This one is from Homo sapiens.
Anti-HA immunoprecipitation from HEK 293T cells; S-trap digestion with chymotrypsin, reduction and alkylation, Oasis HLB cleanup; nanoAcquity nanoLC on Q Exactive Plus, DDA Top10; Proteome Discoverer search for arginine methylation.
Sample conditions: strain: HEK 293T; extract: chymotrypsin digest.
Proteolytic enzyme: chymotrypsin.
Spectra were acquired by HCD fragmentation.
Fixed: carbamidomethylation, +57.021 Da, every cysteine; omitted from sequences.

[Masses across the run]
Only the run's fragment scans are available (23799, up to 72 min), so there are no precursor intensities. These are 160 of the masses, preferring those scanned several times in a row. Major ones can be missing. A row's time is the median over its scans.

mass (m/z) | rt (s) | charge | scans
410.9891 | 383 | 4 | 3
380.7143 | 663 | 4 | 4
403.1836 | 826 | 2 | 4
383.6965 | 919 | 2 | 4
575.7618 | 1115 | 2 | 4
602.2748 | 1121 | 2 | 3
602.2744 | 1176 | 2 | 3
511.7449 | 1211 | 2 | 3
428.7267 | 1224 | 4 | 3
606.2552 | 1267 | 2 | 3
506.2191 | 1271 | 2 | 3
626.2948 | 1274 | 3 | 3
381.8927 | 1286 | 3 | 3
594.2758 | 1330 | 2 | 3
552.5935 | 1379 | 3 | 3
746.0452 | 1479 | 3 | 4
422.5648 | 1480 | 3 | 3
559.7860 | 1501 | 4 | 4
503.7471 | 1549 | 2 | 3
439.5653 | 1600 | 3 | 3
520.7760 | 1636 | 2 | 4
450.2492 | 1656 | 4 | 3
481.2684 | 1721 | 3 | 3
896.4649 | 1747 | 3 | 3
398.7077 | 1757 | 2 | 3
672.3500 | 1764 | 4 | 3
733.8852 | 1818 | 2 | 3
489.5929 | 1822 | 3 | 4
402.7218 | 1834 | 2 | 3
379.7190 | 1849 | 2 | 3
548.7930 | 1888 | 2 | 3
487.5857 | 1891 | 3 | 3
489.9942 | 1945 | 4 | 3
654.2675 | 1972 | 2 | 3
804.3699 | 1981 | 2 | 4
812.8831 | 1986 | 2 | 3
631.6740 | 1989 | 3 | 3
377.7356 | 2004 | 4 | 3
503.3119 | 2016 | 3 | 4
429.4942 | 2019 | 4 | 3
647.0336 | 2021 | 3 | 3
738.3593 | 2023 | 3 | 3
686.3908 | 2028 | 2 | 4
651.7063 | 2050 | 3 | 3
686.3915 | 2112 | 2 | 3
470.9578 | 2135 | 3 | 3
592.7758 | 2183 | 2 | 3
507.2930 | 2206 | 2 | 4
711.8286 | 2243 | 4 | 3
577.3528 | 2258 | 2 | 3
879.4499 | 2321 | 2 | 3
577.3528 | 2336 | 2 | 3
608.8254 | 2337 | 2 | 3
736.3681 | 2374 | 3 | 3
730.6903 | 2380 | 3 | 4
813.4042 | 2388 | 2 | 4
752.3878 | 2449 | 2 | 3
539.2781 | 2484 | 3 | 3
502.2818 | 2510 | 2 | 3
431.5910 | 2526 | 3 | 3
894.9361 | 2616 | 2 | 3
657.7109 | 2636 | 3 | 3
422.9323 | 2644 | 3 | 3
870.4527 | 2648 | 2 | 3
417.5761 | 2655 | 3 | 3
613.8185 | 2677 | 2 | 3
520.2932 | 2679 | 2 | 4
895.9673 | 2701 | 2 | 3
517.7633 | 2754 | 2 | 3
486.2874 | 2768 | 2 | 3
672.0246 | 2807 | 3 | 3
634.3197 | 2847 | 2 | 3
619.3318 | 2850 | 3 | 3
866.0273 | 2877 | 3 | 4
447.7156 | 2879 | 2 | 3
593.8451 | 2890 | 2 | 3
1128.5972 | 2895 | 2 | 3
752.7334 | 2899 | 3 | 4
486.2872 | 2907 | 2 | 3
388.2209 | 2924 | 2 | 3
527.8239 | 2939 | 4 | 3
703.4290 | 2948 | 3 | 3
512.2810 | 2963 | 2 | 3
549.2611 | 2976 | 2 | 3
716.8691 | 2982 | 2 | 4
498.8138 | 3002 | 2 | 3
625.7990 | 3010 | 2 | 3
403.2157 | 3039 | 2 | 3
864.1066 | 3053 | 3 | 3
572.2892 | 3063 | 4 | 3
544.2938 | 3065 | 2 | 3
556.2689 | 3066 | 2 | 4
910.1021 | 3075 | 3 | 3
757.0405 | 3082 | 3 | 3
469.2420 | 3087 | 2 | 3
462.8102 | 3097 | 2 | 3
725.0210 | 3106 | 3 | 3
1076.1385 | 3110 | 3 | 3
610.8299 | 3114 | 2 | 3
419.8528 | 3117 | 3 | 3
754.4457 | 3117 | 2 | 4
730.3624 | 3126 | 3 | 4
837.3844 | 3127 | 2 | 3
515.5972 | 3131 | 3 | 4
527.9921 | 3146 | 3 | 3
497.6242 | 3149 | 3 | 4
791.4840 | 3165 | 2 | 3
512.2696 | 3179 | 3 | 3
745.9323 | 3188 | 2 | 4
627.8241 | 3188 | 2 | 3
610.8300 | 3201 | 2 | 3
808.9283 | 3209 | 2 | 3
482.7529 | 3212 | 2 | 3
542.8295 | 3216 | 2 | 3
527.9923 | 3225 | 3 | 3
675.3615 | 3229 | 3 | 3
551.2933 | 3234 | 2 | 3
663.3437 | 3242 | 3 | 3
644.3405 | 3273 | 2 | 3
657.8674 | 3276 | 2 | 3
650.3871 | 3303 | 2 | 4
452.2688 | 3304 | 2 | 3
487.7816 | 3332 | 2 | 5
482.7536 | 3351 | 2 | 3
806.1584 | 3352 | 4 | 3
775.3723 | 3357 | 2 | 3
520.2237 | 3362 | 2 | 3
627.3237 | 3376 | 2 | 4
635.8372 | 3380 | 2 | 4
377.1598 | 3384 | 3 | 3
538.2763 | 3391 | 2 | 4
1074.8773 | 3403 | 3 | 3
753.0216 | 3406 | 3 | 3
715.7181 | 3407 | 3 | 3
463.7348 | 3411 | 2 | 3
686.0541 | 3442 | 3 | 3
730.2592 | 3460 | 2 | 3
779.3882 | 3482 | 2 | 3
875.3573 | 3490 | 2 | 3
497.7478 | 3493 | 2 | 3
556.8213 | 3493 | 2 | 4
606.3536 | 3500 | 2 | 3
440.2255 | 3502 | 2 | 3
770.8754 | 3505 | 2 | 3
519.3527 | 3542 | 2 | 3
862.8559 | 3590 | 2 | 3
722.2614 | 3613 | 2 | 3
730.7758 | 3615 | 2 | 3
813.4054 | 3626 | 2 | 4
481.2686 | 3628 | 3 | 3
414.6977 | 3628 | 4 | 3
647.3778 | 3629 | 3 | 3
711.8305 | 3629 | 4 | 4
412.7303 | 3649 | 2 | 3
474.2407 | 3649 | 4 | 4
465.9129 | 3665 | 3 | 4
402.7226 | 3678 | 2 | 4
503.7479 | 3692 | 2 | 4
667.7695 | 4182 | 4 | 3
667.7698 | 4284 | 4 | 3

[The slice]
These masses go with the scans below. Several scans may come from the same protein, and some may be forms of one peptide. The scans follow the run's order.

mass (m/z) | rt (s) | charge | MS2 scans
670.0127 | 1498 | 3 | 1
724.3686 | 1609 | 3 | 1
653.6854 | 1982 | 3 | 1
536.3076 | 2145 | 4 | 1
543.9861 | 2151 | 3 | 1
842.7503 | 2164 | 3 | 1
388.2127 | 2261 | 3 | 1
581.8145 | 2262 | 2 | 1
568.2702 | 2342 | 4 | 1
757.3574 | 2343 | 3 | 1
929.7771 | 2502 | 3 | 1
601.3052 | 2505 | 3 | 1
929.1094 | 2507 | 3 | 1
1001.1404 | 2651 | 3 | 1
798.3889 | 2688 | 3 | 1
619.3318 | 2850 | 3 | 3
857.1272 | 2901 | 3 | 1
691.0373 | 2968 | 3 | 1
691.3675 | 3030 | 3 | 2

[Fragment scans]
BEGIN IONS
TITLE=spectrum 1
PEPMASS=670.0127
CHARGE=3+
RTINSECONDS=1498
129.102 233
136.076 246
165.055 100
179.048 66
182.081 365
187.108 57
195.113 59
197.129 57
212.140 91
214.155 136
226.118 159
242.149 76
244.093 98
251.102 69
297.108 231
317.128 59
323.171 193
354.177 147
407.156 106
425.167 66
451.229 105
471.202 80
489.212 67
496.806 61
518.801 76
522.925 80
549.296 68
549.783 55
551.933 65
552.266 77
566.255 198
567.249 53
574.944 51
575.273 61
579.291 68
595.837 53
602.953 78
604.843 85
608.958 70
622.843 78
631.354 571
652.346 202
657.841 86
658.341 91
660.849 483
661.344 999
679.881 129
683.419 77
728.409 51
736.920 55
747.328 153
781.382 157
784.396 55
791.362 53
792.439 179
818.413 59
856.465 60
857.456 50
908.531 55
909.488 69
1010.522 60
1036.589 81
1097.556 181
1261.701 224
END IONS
Peak identities:
182.081 y1
297.108 y2
425.167 y3
747.328 y6
129.102 b2^2
214.155 b4^2
683.419 b6
908.531 b8
1036.589 b9
518.801 b9^2
595.837 b11^2
1261.701 b12
631.354 b12^2
679.881 b13^2
728.409 b14^2
792.439 b15^2
856.465 b16^2
407.156 y3-18
622.843 b12-17^2
226.118 internal PGA
323.171 internal PPQ
354.177 internal QQP
451.229 internal PQQP
566.255 internal PPQQD
579.291 internal PQQPGA
136.076 Y immonium
Peptide: KKIGQQPQQPGAPPQQDY
Est. probability: 99%
From: Far upstream element-binding protein 2 (KHSRP, Q92945)

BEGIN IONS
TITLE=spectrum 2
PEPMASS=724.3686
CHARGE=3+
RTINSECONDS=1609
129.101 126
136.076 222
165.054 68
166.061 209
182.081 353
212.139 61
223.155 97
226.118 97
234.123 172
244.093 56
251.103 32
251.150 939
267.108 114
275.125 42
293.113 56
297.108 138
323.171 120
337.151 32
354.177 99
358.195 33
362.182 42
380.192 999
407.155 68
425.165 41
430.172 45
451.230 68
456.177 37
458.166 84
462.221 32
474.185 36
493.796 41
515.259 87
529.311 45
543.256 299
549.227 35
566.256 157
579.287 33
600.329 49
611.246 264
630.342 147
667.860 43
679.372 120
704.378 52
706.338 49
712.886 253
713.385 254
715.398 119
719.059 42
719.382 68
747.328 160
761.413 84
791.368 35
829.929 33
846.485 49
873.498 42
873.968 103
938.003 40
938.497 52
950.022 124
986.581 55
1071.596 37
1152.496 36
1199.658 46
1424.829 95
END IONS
Against scan 1, the neutral mass is about 163.07 Da heavier. Shared peaks include that scan's y1, y2, y3 and y6. Shifted by that mass, divided by the ion's charge: that scan's b6 to 846.485 (b7 here), b8 to 1071.596 (b9 here), b9 to 1199.658 (b10 here), b9^2 to 600.329 (b10^2 here), b12^2 to 712.886 (b13^2 here).
Peak identities:
182.081 y1
297.108 y2
425.165 y3
747.328 y6
846.485 b7
1071.596 b9
1199.658 b10
600.329 b10^2
712.886 b13^2
761.413 b14^2
873.968 b16^2
938.003 b17^2
407.155 y3-18
704.378 b13-17^2
226.118 internal PGA
323.171 internal PPQ
354.177 internal QQP
451.230 internal PQQP
566.256 internal PPQQD
579.287 internal PQQPGA
136.076 Y immonium
713.385 b13^2 13C
938.497 b17^2 13C
Peptide: YKKIGQQPQQPGAPPQQDY
Est. probability: 90%
From: Far upstream element-binding protein 2 (KHSRP, Q92945)

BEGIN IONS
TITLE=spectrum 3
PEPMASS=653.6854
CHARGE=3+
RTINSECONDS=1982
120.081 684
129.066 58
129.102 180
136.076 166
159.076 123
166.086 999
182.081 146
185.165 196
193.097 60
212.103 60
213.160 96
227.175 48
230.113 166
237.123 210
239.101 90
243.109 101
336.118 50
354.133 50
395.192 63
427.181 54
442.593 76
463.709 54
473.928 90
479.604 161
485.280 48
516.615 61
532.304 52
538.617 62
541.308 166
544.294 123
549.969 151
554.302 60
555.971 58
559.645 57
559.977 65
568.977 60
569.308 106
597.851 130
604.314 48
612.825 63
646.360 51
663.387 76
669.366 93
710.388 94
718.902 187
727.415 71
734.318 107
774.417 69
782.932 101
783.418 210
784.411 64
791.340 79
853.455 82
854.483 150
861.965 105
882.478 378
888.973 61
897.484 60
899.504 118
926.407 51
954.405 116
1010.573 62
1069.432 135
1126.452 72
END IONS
Peak identities:
166.086 y1
237.123 y2
395.192 y4
213.160 b2
669.366 b7
783.418 b8
882.478 b9
1010.573 b10
541.308 b11^2
597.851 b12^2
718.902 b14^2
782.932 b15^2
861.965 b17^2
897.484 b18^2
532.304 b11-18^2
646.360 b13-17^2
710.388 b14-17^2
774.417 b15-17^2
853.455 b17-17^2
888.973 b18-17^2
185.165 a2
854.483 a9
129.066 internal GA
159.076 internal TG
212.103 internal QT-18
230.113 internal QT
243.109 internal NQ
120.081 F immonium
Peptide: VIGRGGENVKAINQQTGAF
Est. probability: 99%
From: Far upstream element-binding protein 2 (KHSRP, Q92945)

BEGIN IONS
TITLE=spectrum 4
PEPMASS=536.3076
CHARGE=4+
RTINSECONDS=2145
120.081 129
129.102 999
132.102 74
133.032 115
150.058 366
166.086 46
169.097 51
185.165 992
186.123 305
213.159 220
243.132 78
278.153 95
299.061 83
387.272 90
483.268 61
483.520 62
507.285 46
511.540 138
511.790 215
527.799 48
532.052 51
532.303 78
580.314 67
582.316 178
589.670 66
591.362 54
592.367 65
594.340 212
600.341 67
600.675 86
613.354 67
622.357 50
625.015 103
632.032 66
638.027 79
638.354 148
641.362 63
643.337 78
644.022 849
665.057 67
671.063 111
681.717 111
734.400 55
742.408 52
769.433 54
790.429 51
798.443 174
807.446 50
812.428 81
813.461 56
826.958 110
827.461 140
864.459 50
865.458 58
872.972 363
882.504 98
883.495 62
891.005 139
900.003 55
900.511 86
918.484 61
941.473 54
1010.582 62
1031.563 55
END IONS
Peak identities:
150.058 y1
278.153 y2
790.429 y7
918.484 y8
1031.563 y9
580.314 y10^2
872.972 y16^2
582.316 y16^3
625.015 y17^3
644.022 y18^3
483.268 y18^4
681.717 y19^3
511.540 y19^4
213.159 b2
641.362 b7
742.408 b8
883.495 b17^2
622.357 b18^3
665.057 b19^3
507.285 y9-18^2
864.459 y16-17^2
185.165 a2
532.052 precursor-17^4
186.123 internal GK
483.520 y18^4 13C
511.790 y19^4 13C
532.303 precursor-17^4 13C
Peptide: VIGKGGETIKQLQERAGVKM
Est. probability: 99%
From: Far upstream element-binding protein 2 (KHSRP, Q92945) (or a close relative)

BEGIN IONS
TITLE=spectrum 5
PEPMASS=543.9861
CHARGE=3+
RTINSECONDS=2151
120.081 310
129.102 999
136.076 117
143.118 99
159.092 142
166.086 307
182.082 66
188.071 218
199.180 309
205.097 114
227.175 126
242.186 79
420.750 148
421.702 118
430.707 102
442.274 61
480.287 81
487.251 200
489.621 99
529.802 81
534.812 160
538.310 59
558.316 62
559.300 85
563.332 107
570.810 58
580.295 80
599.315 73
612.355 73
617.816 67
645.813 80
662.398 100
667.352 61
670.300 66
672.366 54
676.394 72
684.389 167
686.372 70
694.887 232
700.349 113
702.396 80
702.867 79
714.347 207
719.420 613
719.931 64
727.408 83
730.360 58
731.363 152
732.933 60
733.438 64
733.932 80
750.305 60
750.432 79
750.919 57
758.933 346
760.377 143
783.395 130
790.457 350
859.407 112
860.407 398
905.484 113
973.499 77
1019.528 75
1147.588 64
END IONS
Peak identities:
166.086 y1
563.332 y4
662.398 y5
719.420 y6
790.457 y7
905.484 y8
1019.528 y9
1147.588 y10
694.887 y12^2
758.933 y13^2
242.186 b2
420.750 b7^2
732.933 b13^2
702.396 y6-17
686.372 y12-17^2
538.310 precursor-17^3
120.081 F immonium
733.438 b13^2 13C
Peptide: IKKIQNDAGVRIQF
Est. probability: 99%
From: Far upstream element-binding protein 2 (KHSRP, Q92945) (or a close relative)

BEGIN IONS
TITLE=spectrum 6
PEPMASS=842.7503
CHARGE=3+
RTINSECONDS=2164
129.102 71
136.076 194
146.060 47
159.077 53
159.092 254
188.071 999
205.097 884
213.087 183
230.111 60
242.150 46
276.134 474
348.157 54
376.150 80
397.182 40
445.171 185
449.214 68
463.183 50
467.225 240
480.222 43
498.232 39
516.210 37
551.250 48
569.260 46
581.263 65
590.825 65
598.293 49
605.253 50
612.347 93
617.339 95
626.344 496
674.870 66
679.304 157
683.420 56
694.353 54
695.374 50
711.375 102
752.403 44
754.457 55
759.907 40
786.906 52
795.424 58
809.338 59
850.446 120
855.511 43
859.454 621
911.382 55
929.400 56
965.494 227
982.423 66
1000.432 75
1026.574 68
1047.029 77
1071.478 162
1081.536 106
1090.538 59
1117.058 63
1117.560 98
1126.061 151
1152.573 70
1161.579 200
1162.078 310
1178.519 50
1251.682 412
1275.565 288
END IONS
Peak identities:
205.097 y1
276.134 y2
1178.519 y11
1275.565 y12
129.102 b2^2
683.420 b6
754.457 b7
855.511 b8
1026.574 b11
590.825 b13^2
1251.682 b14
626.344 b14^2
674.870 b15^2
795.424 b18^2
859.454 b19^2
965.494 b21^2
1047.029 b22^2
1090.538 b23^2
1126.061 b24^2
1161.579 b25^2
617.339 b14-18^2
786.906 b18-17^2
850.446 b19-18^2
1081.536 b23-18^2
1117.058 b24-18^2
1152.573 b25-18^2
159.077 internal TG
213.087 internal PD
376.150 internal PDY
463.183 internal PDYS
467.225 internal PPGSQ
605.253 internal PDYSAA
136.076 Y immonium
159.092 W immonium
1117.560 b24-18^2 13C
1162.078 b25^2 13C
Peptide: KKQAQVATGGGPGAPPGSQPDYSAAW
Est. probability: 99%
From: Far upstream element-binding protein 2 (KHSRP, Q92945)

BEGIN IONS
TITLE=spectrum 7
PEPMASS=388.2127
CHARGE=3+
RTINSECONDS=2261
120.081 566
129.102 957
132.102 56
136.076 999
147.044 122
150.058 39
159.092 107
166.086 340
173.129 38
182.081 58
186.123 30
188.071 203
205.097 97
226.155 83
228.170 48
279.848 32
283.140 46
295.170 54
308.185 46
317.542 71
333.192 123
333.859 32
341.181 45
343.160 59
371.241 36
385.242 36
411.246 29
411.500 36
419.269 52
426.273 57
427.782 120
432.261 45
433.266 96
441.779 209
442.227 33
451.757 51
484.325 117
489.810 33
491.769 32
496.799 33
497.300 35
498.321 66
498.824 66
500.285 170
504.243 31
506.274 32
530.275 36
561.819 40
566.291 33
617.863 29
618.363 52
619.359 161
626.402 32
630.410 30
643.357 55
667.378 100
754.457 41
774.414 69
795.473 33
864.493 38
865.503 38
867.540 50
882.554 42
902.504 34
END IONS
Peak identities:
205.097 y1
333.192 y2
432.261 y3
774.414 y6
902.504 y7
451.757 y7^2
500.285 y8^2
333.859 y8^3
504.243 b4
491.769 y8-17^2
341.181 internal PKD
343.160 internal DIN
442.227 internal DINV
667.378 internal PKDINV
136.076 Y immonium
159.092 W immonium
Peptide: YPKDINVKW
Est. probability: 99%

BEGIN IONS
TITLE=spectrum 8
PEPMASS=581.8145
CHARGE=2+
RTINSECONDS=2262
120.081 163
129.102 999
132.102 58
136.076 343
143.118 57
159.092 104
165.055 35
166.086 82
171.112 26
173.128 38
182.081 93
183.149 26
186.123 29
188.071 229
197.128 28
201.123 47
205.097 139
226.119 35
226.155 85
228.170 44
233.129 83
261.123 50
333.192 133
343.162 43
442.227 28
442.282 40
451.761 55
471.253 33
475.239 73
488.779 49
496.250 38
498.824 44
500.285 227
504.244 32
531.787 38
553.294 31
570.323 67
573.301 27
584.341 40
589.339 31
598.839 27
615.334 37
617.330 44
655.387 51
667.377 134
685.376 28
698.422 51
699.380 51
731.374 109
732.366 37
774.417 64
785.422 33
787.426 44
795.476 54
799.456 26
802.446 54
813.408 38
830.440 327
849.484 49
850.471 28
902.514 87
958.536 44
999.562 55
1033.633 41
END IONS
The same neutral mass as scan 7, in a different charge state and at about the same time. The peaks in common include scan 7's b4, y1, y2, y6, y7, y7^2 and y8^2.
Peak identities:
205.097 y1
333.192 y2
774.417 y6
902.514 y7
451.761 y7^2
999.562 y8
500.285 y8^2
261.123 b2
504.244 b4
617.330 b5
731.374 b6
830.440 b7
958.536 b8
813.408 b7-17
233.129 a2
589.339 a5
802.446 a7
573.301 precursor-17^2
343.162 internal DIN
442.227 internal DINV
471.253 internal KDIN
667.377 internal PKDINV
136.076 Y immonium
159.092 W immonium
Peptide: YPKDINVKW
Est. probability: 99%

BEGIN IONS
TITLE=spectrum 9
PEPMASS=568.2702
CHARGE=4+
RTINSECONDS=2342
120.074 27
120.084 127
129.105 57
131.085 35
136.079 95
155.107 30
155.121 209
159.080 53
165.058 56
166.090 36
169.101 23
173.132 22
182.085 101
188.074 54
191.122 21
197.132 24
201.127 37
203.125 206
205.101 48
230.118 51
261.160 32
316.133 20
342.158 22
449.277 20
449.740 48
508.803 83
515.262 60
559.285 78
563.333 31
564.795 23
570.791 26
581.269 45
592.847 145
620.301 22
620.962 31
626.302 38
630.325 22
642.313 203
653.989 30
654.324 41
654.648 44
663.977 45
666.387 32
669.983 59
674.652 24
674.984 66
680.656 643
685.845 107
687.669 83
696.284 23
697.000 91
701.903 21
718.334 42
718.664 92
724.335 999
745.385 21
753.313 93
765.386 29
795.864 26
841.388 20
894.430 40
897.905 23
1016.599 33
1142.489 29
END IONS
Peak identities:
581.269 y4
753.313 y6
1142.489 y10
642.313 y16^3
680.656 y17^3
724.335 y18^3
564.795 b9^2
685.845 b12^2
653.989 b17^3
697.000 b18^3
897.905 y15-17^2
654.324 b17^3 13C
Peptide: VMDILRERDQGGFGDRNEY
Est. probability: 99%
From: Far upstream element-binding protein 2 (KHSRP, Q92945)

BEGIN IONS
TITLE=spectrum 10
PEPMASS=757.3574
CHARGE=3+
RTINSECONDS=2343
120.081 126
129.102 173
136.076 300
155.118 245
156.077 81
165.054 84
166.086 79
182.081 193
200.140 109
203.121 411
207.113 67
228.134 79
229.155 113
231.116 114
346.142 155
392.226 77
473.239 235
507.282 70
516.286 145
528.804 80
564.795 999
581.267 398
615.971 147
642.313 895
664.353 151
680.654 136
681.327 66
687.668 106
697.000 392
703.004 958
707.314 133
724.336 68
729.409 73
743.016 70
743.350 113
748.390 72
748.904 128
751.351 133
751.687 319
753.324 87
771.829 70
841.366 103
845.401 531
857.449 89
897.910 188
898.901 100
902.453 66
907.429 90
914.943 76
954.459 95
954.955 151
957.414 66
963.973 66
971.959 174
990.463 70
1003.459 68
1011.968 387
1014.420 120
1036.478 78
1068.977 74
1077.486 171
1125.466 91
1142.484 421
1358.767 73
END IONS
The same neutral mass as scan 9, at another charge and at about the same time. Shared peaks include scan 9's b9^2, y4, y6, y10, y16^3, y17^3 and y18^3.
Peak identities:
182.081 y1
581.267 y4
753.324 y6
957.414 y8
1014.420 y9
1142.484 y10
707.314 y12^2
771.829 y13^2
642.313 y16^3
680.654 y17^3
724.336 y18^3
231.116 b2
346.142 b3
857.449 b7
507.282 b8^2
564.795 b9^2
845.401 b15^2
1125.466 y10-17
841.366 y14-17^2
897.910 y15-17^2
954.459 y16-17^2
1011.968 y17-17^2
1077.486 y18-17^2
914.943 b16-17^2
971.959 b17-17^2
1036.478 b18-17^2
203.121 a2
751.351 precursor-18^3
751.687 precursor-17^3
473.239 internal MDIL
120.081 F immonium
136.076 Y immonium
954.955 y16-17^2 13C
Peptide: VMDILRERDQGGFGDRNEY
Est. probability: 99%
From: Far upstream element-binding protein 2 (KHSRP, Q92945)

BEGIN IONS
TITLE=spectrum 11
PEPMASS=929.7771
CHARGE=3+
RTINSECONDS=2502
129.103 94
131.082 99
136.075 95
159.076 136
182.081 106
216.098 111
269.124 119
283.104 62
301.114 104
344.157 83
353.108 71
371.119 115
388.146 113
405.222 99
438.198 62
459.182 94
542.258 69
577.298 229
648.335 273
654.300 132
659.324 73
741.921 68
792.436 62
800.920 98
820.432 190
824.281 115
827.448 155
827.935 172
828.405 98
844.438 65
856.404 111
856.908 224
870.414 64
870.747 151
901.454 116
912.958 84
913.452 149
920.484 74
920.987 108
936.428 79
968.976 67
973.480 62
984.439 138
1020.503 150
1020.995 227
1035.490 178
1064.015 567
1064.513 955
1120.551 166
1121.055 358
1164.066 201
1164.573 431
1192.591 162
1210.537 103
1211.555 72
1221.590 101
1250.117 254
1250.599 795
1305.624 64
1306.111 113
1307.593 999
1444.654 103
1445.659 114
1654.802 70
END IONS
Peak identities:
182.081 y1
1210.537 y10
1307.593 y11
654.300 y11^2
1444.654 y12
1654.802 y14
856.404 y15^2
912.958 y16^2
1020.503 y18^2
1064.015 y19^2
1120.551 y20^2
1164.066 y21^2
1221.590 y22^2
1250.117 y23^2
159.076 b2
344.157 b4
459.182 b5
1305.624 y24-17^2
269.124 b3-18
1211.555 b13-17
828.405 b17-17^2
1164.573 b23-18^2
131.082 a2
216.098 internal SQ
301.114 internal QGD
388.146 internal SQGD
405.222 internal GPIH
136.075 Y immonium
856.908 y15^2 13C
913.452 y16^2 13C
1064.513 y19^2 13C
1121.055 y20^2 13C
1445.659 y12 13C
Peptide: ASQGDSISSQLGPIHPPPRTSMTEEY as its M+2 isotope
Est. probability: 99%
From: Far upstream element-binding protein 2 (KHSRP, Q92945)

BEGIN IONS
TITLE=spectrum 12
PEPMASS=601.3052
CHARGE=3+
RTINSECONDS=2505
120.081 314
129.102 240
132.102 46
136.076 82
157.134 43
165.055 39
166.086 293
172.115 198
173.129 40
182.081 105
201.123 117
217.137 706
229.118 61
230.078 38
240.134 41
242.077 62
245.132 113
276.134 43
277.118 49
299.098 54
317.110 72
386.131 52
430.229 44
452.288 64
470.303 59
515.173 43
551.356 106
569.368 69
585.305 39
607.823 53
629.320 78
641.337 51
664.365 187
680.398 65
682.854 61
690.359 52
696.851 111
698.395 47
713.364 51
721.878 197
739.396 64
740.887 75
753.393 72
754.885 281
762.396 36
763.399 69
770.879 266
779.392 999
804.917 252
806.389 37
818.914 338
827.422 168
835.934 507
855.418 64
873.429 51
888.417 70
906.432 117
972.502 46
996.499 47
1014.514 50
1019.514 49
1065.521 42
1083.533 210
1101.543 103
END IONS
Peak identities:
166.086 y1
607.823 y12^2
664.365 y13^2
721.878 y14^2
779.392 y15^2
835.934 y16^2
245.132 b2
629.320 b12^2
754.885 b15^2
818.914 b16^2
276.134 y2-18
277.118 y2-17
855.418 y9-17
713.364 y14-17^2
770.879 y15-17^2
827.422 y16-17^2
217.137 a2
201.123 internal LD-28
229.118 internal LD
120.081 F immonium
Peptide: MLDDIVSRGRGGPPGQF
Est. probability: 99%
From: Far upstream element-binding protein 2 (KHSRP, Q92945)

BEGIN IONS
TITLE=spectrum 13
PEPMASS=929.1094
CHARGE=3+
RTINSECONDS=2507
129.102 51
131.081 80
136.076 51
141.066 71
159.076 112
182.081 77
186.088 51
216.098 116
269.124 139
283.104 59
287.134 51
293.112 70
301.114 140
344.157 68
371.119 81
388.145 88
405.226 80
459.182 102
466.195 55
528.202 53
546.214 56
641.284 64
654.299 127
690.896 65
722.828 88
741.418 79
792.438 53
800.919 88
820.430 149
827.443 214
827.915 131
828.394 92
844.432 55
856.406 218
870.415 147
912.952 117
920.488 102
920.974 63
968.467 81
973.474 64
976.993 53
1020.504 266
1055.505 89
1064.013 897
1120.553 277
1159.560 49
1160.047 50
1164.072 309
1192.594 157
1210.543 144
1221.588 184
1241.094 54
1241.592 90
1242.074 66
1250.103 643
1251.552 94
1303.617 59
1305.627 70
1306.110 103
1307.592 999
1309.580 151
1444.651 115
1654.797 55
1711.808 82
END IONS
Peak identities:
182.081 y1
1210.543 y10
1307.592 y11
654.299 y11^2
1444.651 y12
722.828 y12^2
1654.797 y14
1711.808 y15
856.406 y15^2
912.952 y16^2
1020.504 y18^2
1064.013 y19^2
1120.553 y20^2
1164.072 y21^2
1221.588 y22^2
1250.103 y23^2
159.076 b2
287.134 b3
344.157 b4
459.182 b5
546.214 b6
293.112 y2-18
968.467 y17-17^2
1055.505 y19-17^2
1241.094 y23-18^2
1241.592 y23-17^2
141.066 b2-18
269.124 b3-18
528.202 b6-18
641.284 b7-18
827.915 b17-18^2
131.081 a2
186.088 internal QG
216.098 internal SQ
301.114 internal QGD
388.145 internal SQGD
405.226 internal GPIH
136.076 Y immonium
Peptide: ASQGDSISSQLGPIHPPPRTSMTEEY
Est. probability: 99%
From: Far upstream element-binding protein 2 (KHSRP, Q92945)

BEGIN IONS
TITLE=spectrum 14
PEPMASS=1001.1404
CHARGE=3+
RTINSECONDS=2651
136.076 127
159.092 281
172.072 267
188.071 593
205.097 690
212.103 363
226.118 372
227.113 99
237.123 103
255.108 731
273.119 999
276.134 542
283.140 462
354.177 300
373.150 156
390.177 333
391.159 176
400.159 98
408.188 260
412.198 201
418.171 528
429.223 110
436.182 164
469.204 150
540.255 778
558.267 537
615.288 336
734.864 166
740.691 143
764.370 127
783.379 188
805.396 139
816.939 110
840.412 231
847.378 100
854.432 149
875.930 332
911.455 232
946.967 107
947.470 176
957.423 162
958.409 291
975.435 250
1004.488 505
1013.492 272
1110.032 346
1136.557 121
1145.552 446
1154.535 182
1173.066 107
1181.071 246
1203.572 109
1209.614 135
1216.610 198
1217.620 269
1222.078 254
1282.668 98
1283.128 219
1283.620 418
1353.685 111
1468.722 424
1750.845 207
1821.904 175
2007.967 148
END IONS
Peak identities:
205.097 y1
276.134 y2
558.267 y5
1013.492 y21^2
1283.128 y25^2
172.072 b2
273.119 b3
436.182 b4
847.378 b7
975.435 b8
1222.078 b24^2
2007.967 y21-18
1004.488 y21-18^2
255.108 b3-18
418.171 b4-18
957.423 b8-18
958.409 b8-17
408.188 a4
212.103 internal PN
226.118 internal PQ
283.140 internal PNA
354.177 internal PNAA
412.198 internal PQW
540.255 internal PQWQ
615.288 internal PPAPHD
136.076 Y immonium
159.092 W immonium
1283.620 y25^2 13C
Peptide: GNTYPQWQPPAPHDPSKAAAAAADPNAAW as its M+1 isotope
Est. probability: 90%
From: Far upstream element-binding protein 2 (KHSRP, Q92945)

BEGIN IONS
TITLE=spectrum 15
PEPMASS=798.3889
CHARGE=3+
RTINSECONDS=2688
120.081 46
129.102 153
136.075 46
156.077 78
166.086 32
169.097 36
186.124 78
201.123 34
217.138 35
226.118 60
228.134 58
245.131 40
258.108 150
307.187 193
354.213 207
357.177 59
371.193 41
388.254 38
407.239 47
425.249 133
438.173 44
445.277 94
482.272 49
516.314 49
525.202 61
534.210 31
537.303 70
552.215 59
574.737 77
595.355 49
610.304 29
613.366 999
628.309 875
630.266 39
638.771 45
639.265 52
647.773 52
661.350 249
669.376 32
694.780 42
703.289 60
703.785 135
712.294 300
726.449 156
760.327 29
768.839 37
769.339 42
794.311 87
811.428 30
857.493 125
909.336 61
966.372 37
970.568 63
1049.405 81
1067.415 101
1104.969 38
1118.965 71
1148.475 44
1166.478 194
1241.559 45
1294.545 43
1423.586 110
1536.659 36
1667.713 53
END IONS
Peak identities:
388.254 y4
445.277 y5
516.314 y6
613.366 y7
307.187 y7^2
726.449 y8
857.493 y9
970.568 y10
438.173 b4
552.215 b5
794.311 b8
909.336 b9
966.372 b10
1067.415 b11
534.210 b11^2
1166.478 b12
1294.545 b13
647.773 b13^2
1423.586 b14
712.294 b14^2
1536.659 b15
768.839 b15^2
1667.713 b16
1049.405 b11-18
525.202 b11-18^2
1148.475 b12-18
574.737 b12-18^2
638.771 b13-18^2
639.265 b13-17^2
703.289 b14-18^2
703.785 b14-17^2
760.327 b15-17^2
169.097 internal PA
186.124 internal GK
201.123 internal TV
217.138 internal IM-28
226.118 internal PAG
228.134 internal VQ
245.131 internal IM
258.108 internal QE
354.213 internal PAGK
357.177 internal VQE
371.193 internal QEI
425.249 internal PAGKA
482.272 internal PAGKAG
769.339 b15^2 13C
Peptide: HDNANGGQN[Deamidated]GTVQEIMIPAGKAGL
Est. probability: 98%
From: Far upstream element-binding protein 2 (KHSRP, Q92945)

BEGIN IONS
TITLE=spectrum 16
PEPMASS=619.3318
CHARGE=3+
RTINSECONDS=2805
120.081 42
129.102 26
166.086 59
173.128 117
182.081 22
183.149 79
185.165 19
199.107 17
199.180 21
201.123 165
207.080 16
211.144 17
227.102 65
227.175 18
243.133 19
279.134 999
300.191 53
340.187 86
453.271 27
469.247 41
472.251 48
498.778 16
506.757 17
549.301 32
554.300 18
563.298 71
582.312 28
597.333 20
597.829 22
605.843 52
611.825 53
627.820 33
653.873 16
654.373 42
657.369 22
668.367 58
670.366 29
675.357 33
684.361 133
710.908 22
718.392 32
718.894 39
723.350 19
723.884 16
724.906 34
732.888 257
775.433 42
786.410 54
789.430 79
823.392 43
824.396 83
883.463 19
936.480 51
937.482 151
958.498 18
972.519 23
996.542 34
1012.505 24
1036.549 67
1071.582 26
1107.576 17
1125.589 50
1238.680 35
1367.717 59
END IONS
Peak identities: none
Peptide: no peptide assigned

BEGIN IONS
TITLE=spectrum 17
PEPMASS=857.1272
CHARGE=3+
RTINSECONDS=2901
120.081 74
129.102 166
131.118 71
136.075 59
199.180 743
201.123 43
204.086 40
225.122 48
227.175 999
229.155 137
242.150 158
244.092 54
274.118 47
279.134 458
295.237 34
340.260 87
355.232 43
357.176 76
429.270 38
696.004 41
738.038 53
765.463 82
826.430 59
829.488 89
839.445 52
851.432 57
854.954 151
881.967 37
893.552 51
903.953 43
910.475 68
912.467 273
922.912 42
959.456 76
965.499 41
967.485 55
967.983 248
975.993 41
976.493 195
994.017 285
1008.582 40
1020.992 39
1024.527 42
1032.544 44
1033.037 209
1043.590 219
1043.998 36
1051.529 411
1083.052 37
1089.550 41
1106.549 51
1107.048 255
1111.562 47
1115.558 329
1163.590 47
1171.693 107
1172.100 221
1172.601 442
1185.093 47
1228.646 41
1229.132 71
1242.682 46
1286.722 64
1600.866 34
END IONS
Peak identities:
279.134 y2
1043.590 y9
1171.693 y10
1286.722 y11
1600.866 y14
965.499 y17^2
994.017 y18^2
1051.529 y19^2
1115.558 y20^2
1172.100 y21^2
1228.646 y22^2
227.175 b2
340.260 b3
1106.549 y20-18^2
1107.048 y20-17^2
1163.590 y21-17^2
199.180 a2
242.150 internal IQ
244.092 internal QD
355.232 internal LIQ
357.176 internal IQD
136.075 Y immonium
1172.601 y21^2 13C
Peptide: ILIQDGSQNTNVDKPLRIIGDPY
Est. probability: 99%
From: Far upstream element-binding protein 2 (KHSRP, Q92945)

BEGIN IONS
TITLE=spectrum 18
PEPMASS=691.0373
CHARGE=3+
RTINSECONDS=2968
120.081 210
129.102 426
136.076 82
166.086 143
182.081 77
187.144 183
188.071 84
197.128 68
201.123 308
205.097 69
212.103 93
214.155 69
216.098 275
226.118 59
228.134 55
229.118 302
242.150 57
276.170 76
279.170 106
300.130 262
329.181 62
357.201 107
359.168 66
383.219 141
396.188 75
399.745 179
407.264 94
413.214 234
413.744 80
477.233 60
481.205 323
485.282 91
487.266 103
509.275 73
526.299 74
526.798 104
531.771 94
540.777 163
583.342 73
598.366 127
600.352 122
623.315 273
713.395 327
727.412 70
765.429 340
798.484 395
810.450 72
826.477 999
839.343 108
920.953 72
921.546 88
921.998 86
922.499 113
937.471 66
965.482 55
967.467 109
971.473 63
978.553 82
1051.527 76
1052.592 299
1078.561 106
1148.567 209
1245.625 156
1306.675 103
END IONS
Peak identities:
166.086 y1
279.170 y2
407.264 y3
765.429 y6
383.219 y6^2
937.471 y8
1051.527 y9
1148.567 y10
1245.625 y11
623.315 y11^2
921.998 y16^2
229.118 b2
713.395 b6
357.201 b6^2
826.477 b7
413.744 b7^2
1306.675 b12
201.123 a2
798.484 a7
212.103 internal PN
214.155 internal QL-28
242.150 internal QL
276.170 internal FK
359.168 internal PNF
481.205 internal PPNGD
485.282 internal ISRQ
487.266 internal PNFK
600.352 internal PNFKL
120.081 F immonium
922.499 y16^2 13C
Peptide: VEISRQLPPNGDPNFKLF
Est. probability: 99%
From: Far upstream element-binding protein 2 (KHSRP, Q92945)

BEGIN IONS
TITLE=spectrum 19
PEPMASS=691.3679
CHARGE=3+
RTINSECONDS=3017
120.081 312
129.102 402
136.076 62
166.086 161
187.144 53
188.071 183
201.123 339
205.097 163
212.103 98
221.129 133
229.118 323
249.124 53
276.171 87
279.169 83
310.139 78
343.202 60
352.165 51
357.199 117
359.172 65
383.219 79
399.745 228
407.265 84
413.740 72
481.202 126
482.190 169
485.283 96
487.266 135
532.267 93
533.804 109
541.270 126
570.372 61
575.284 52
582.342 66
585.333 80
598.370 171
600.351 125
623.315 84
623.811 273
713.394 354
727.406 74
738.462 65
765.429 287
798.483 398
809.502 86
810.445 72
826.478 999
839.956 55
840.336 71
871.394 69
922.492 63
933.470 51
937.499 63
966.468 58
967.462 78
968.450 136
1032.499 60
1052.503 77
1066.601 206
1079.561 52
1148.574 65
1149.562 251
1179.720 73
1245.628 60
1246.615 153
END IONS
Relative to scan 18, this peptide measures about 0.99 Da heavier. Recurring here: scan 18's b6^2, b7, b7^2, y1, y2, y3, y6 and y6^2. Shifted by that mass, divided by the ion's charge: that scan's y9 to 1052.503, y10 to 1149.562, y11 to 1246.615, y11^2 to 623.811, y16^2 to 922.492.
Peak identities:
166.086 y1
279.169 y2
407.265 y3
765.429 y6
383.219 y6^2
1052.503 y9
1149.562 y10
575.284 y10^2
1246.615 y11
623.811 y11^2
922.492 y16^2
229.118 b2
585.333 b5
713.394 b6
357.199 b6^2
826.478 b7
413.740 b7^2
201.123 a2
798.483 a7
212.103 internal PN
276.171 internal FK
310.139 internal PPN[Deamidated]
359.172 internal PNF
482.190 internal PPN[Deamidated]GD
485.283 internal ISRQ
487.266 internal PNFK
600.351 internal PNFKL
120.081 F immonium
Peptide: VEISRQLPPN[Deamidated]GDPNFKLF
Est. probability: 95%
From: Far upstream element-binding protein 2 (KHSRP, Q92945)

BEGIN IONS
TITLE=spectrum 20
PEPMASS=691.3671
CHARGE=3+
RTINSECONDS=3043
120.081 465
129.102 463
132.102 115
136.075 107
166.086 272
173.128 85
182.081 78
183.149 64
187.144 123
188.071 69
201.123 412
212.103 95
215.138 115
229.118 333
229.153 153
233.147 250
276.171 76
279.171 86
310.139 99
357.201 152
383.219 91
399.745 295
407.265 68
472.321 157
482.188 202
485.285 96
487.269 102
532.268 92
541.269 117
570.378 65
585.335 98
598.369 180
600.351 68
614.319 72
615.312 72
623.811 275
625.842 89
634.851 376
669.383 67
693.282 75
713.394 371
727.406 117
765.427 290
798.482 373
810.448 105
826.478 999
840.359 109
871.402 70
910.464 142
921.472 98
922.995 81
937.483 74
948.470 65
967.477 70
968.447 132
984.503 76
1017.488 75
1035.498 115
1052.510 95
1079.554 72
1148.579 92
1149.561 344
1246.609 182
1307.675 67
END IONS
The same precursor as scan 19 and at about the same time. Recurring here: that scan's y2, y3, y6, y6^2, y9, y10, y11 and y11^2.
Peak identities:
166.086 y1
279.171 y2
407.265 y3
765.427 y6
383.219 y6^2
937.483 y8
1052.510 y9
1149.561 y10
1246.609 y11
623.811 y11^2
229.118 b2
585.335 b5
713.394 b6
357.201 b6^2
826.478 b7
201.123 a2
798.482 a7
212.103 internal PN
276.171 internal FK
310.139 internal PPN[Deamidated]
482.188 internal PPN[Deamidated]GD
485.285 internal ISRQ
487.269 internal PNFK
600.351 internal PNFKL
120.081 F immonium
Peptide: VEISRQLPPN[Deamidated]GDPNFKLF
Est. probability: 98%
From: Far upstream element-binding protein 2 (KHSRP, Q92945)

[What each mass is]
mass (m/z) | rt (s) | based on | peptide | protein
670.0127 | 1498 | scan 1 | KKIGQQPQQPGAPPQQDY | KHSRP
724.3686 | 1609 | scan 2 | YKKIGQQPQQPGAPPQQDY | KHSRP
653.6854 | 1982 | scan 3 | VIGRGGENVKAINQQTGAF | KHSRP
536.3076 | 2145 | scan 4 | VIGKGGETIKQLQERAGVKM | KHSRP (or a close relative)
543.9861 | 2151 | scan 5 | IKKIQNDAGVRIQF | KHSRP (or a close relative)
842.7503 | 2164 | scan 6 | KKQAQVATGGGPGAPPGSQPDYSAAW | KHSRP
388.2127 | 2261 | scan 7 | YPKDINVKW | -
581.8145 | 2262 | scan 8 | YPKDINVKW | -
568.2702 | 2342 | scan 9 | VMDILRERDQGGFGDRNEY | KHSRP
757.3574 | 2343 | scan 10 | VMDILRERDQGGFGDRNEY | KHSRP
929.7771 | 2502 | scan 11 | ASQGDSISSQLGPIHPPPRTSMTEEY as its M+2 isotope | KHSRP
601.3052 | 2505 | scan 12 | MLDDIVSRGRGGPPGQF | KHSRP
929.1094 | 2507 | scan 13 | ASQGDSISSQLGPIHPPPRTSMTEEY | KHSRP
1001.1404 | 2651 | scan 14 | GNTYPQWQPPAPHDPSKAAAAAADPNAAW as its M+1 isotope | KHSRP
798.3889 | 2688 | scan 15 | HDNANGGQN[Deamidated]GTVQEIMIPAGKAGL | KHSRP
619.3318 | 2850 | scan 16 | unassigned | -
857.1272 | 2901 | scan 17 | ILIQDGSQNTNVDKPLRIIGDPY | KHSRP
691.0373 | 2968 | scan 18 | VEISRQLPPNGDPNFKLF | KHSRP
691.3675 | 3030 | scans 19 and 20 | VEISRQLPPN[Deamidated]GDPNFKLF | KHSRP

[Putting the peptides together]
- Scans 1, 2, 3, 4, 5, 6, 9, 10, 11, 12, 13, 14, 15, 17, 18, 19 and 20: 13 peptides of Far upstream element-binding protein 2 (KHSRP, Q92945). These scans cover residues 124-149, 207-290, 299-317, 345-358, 439-475, 548-576, 626-644 and 653-678 of its 711 residues. 2 of the peptides could also come from a close relative.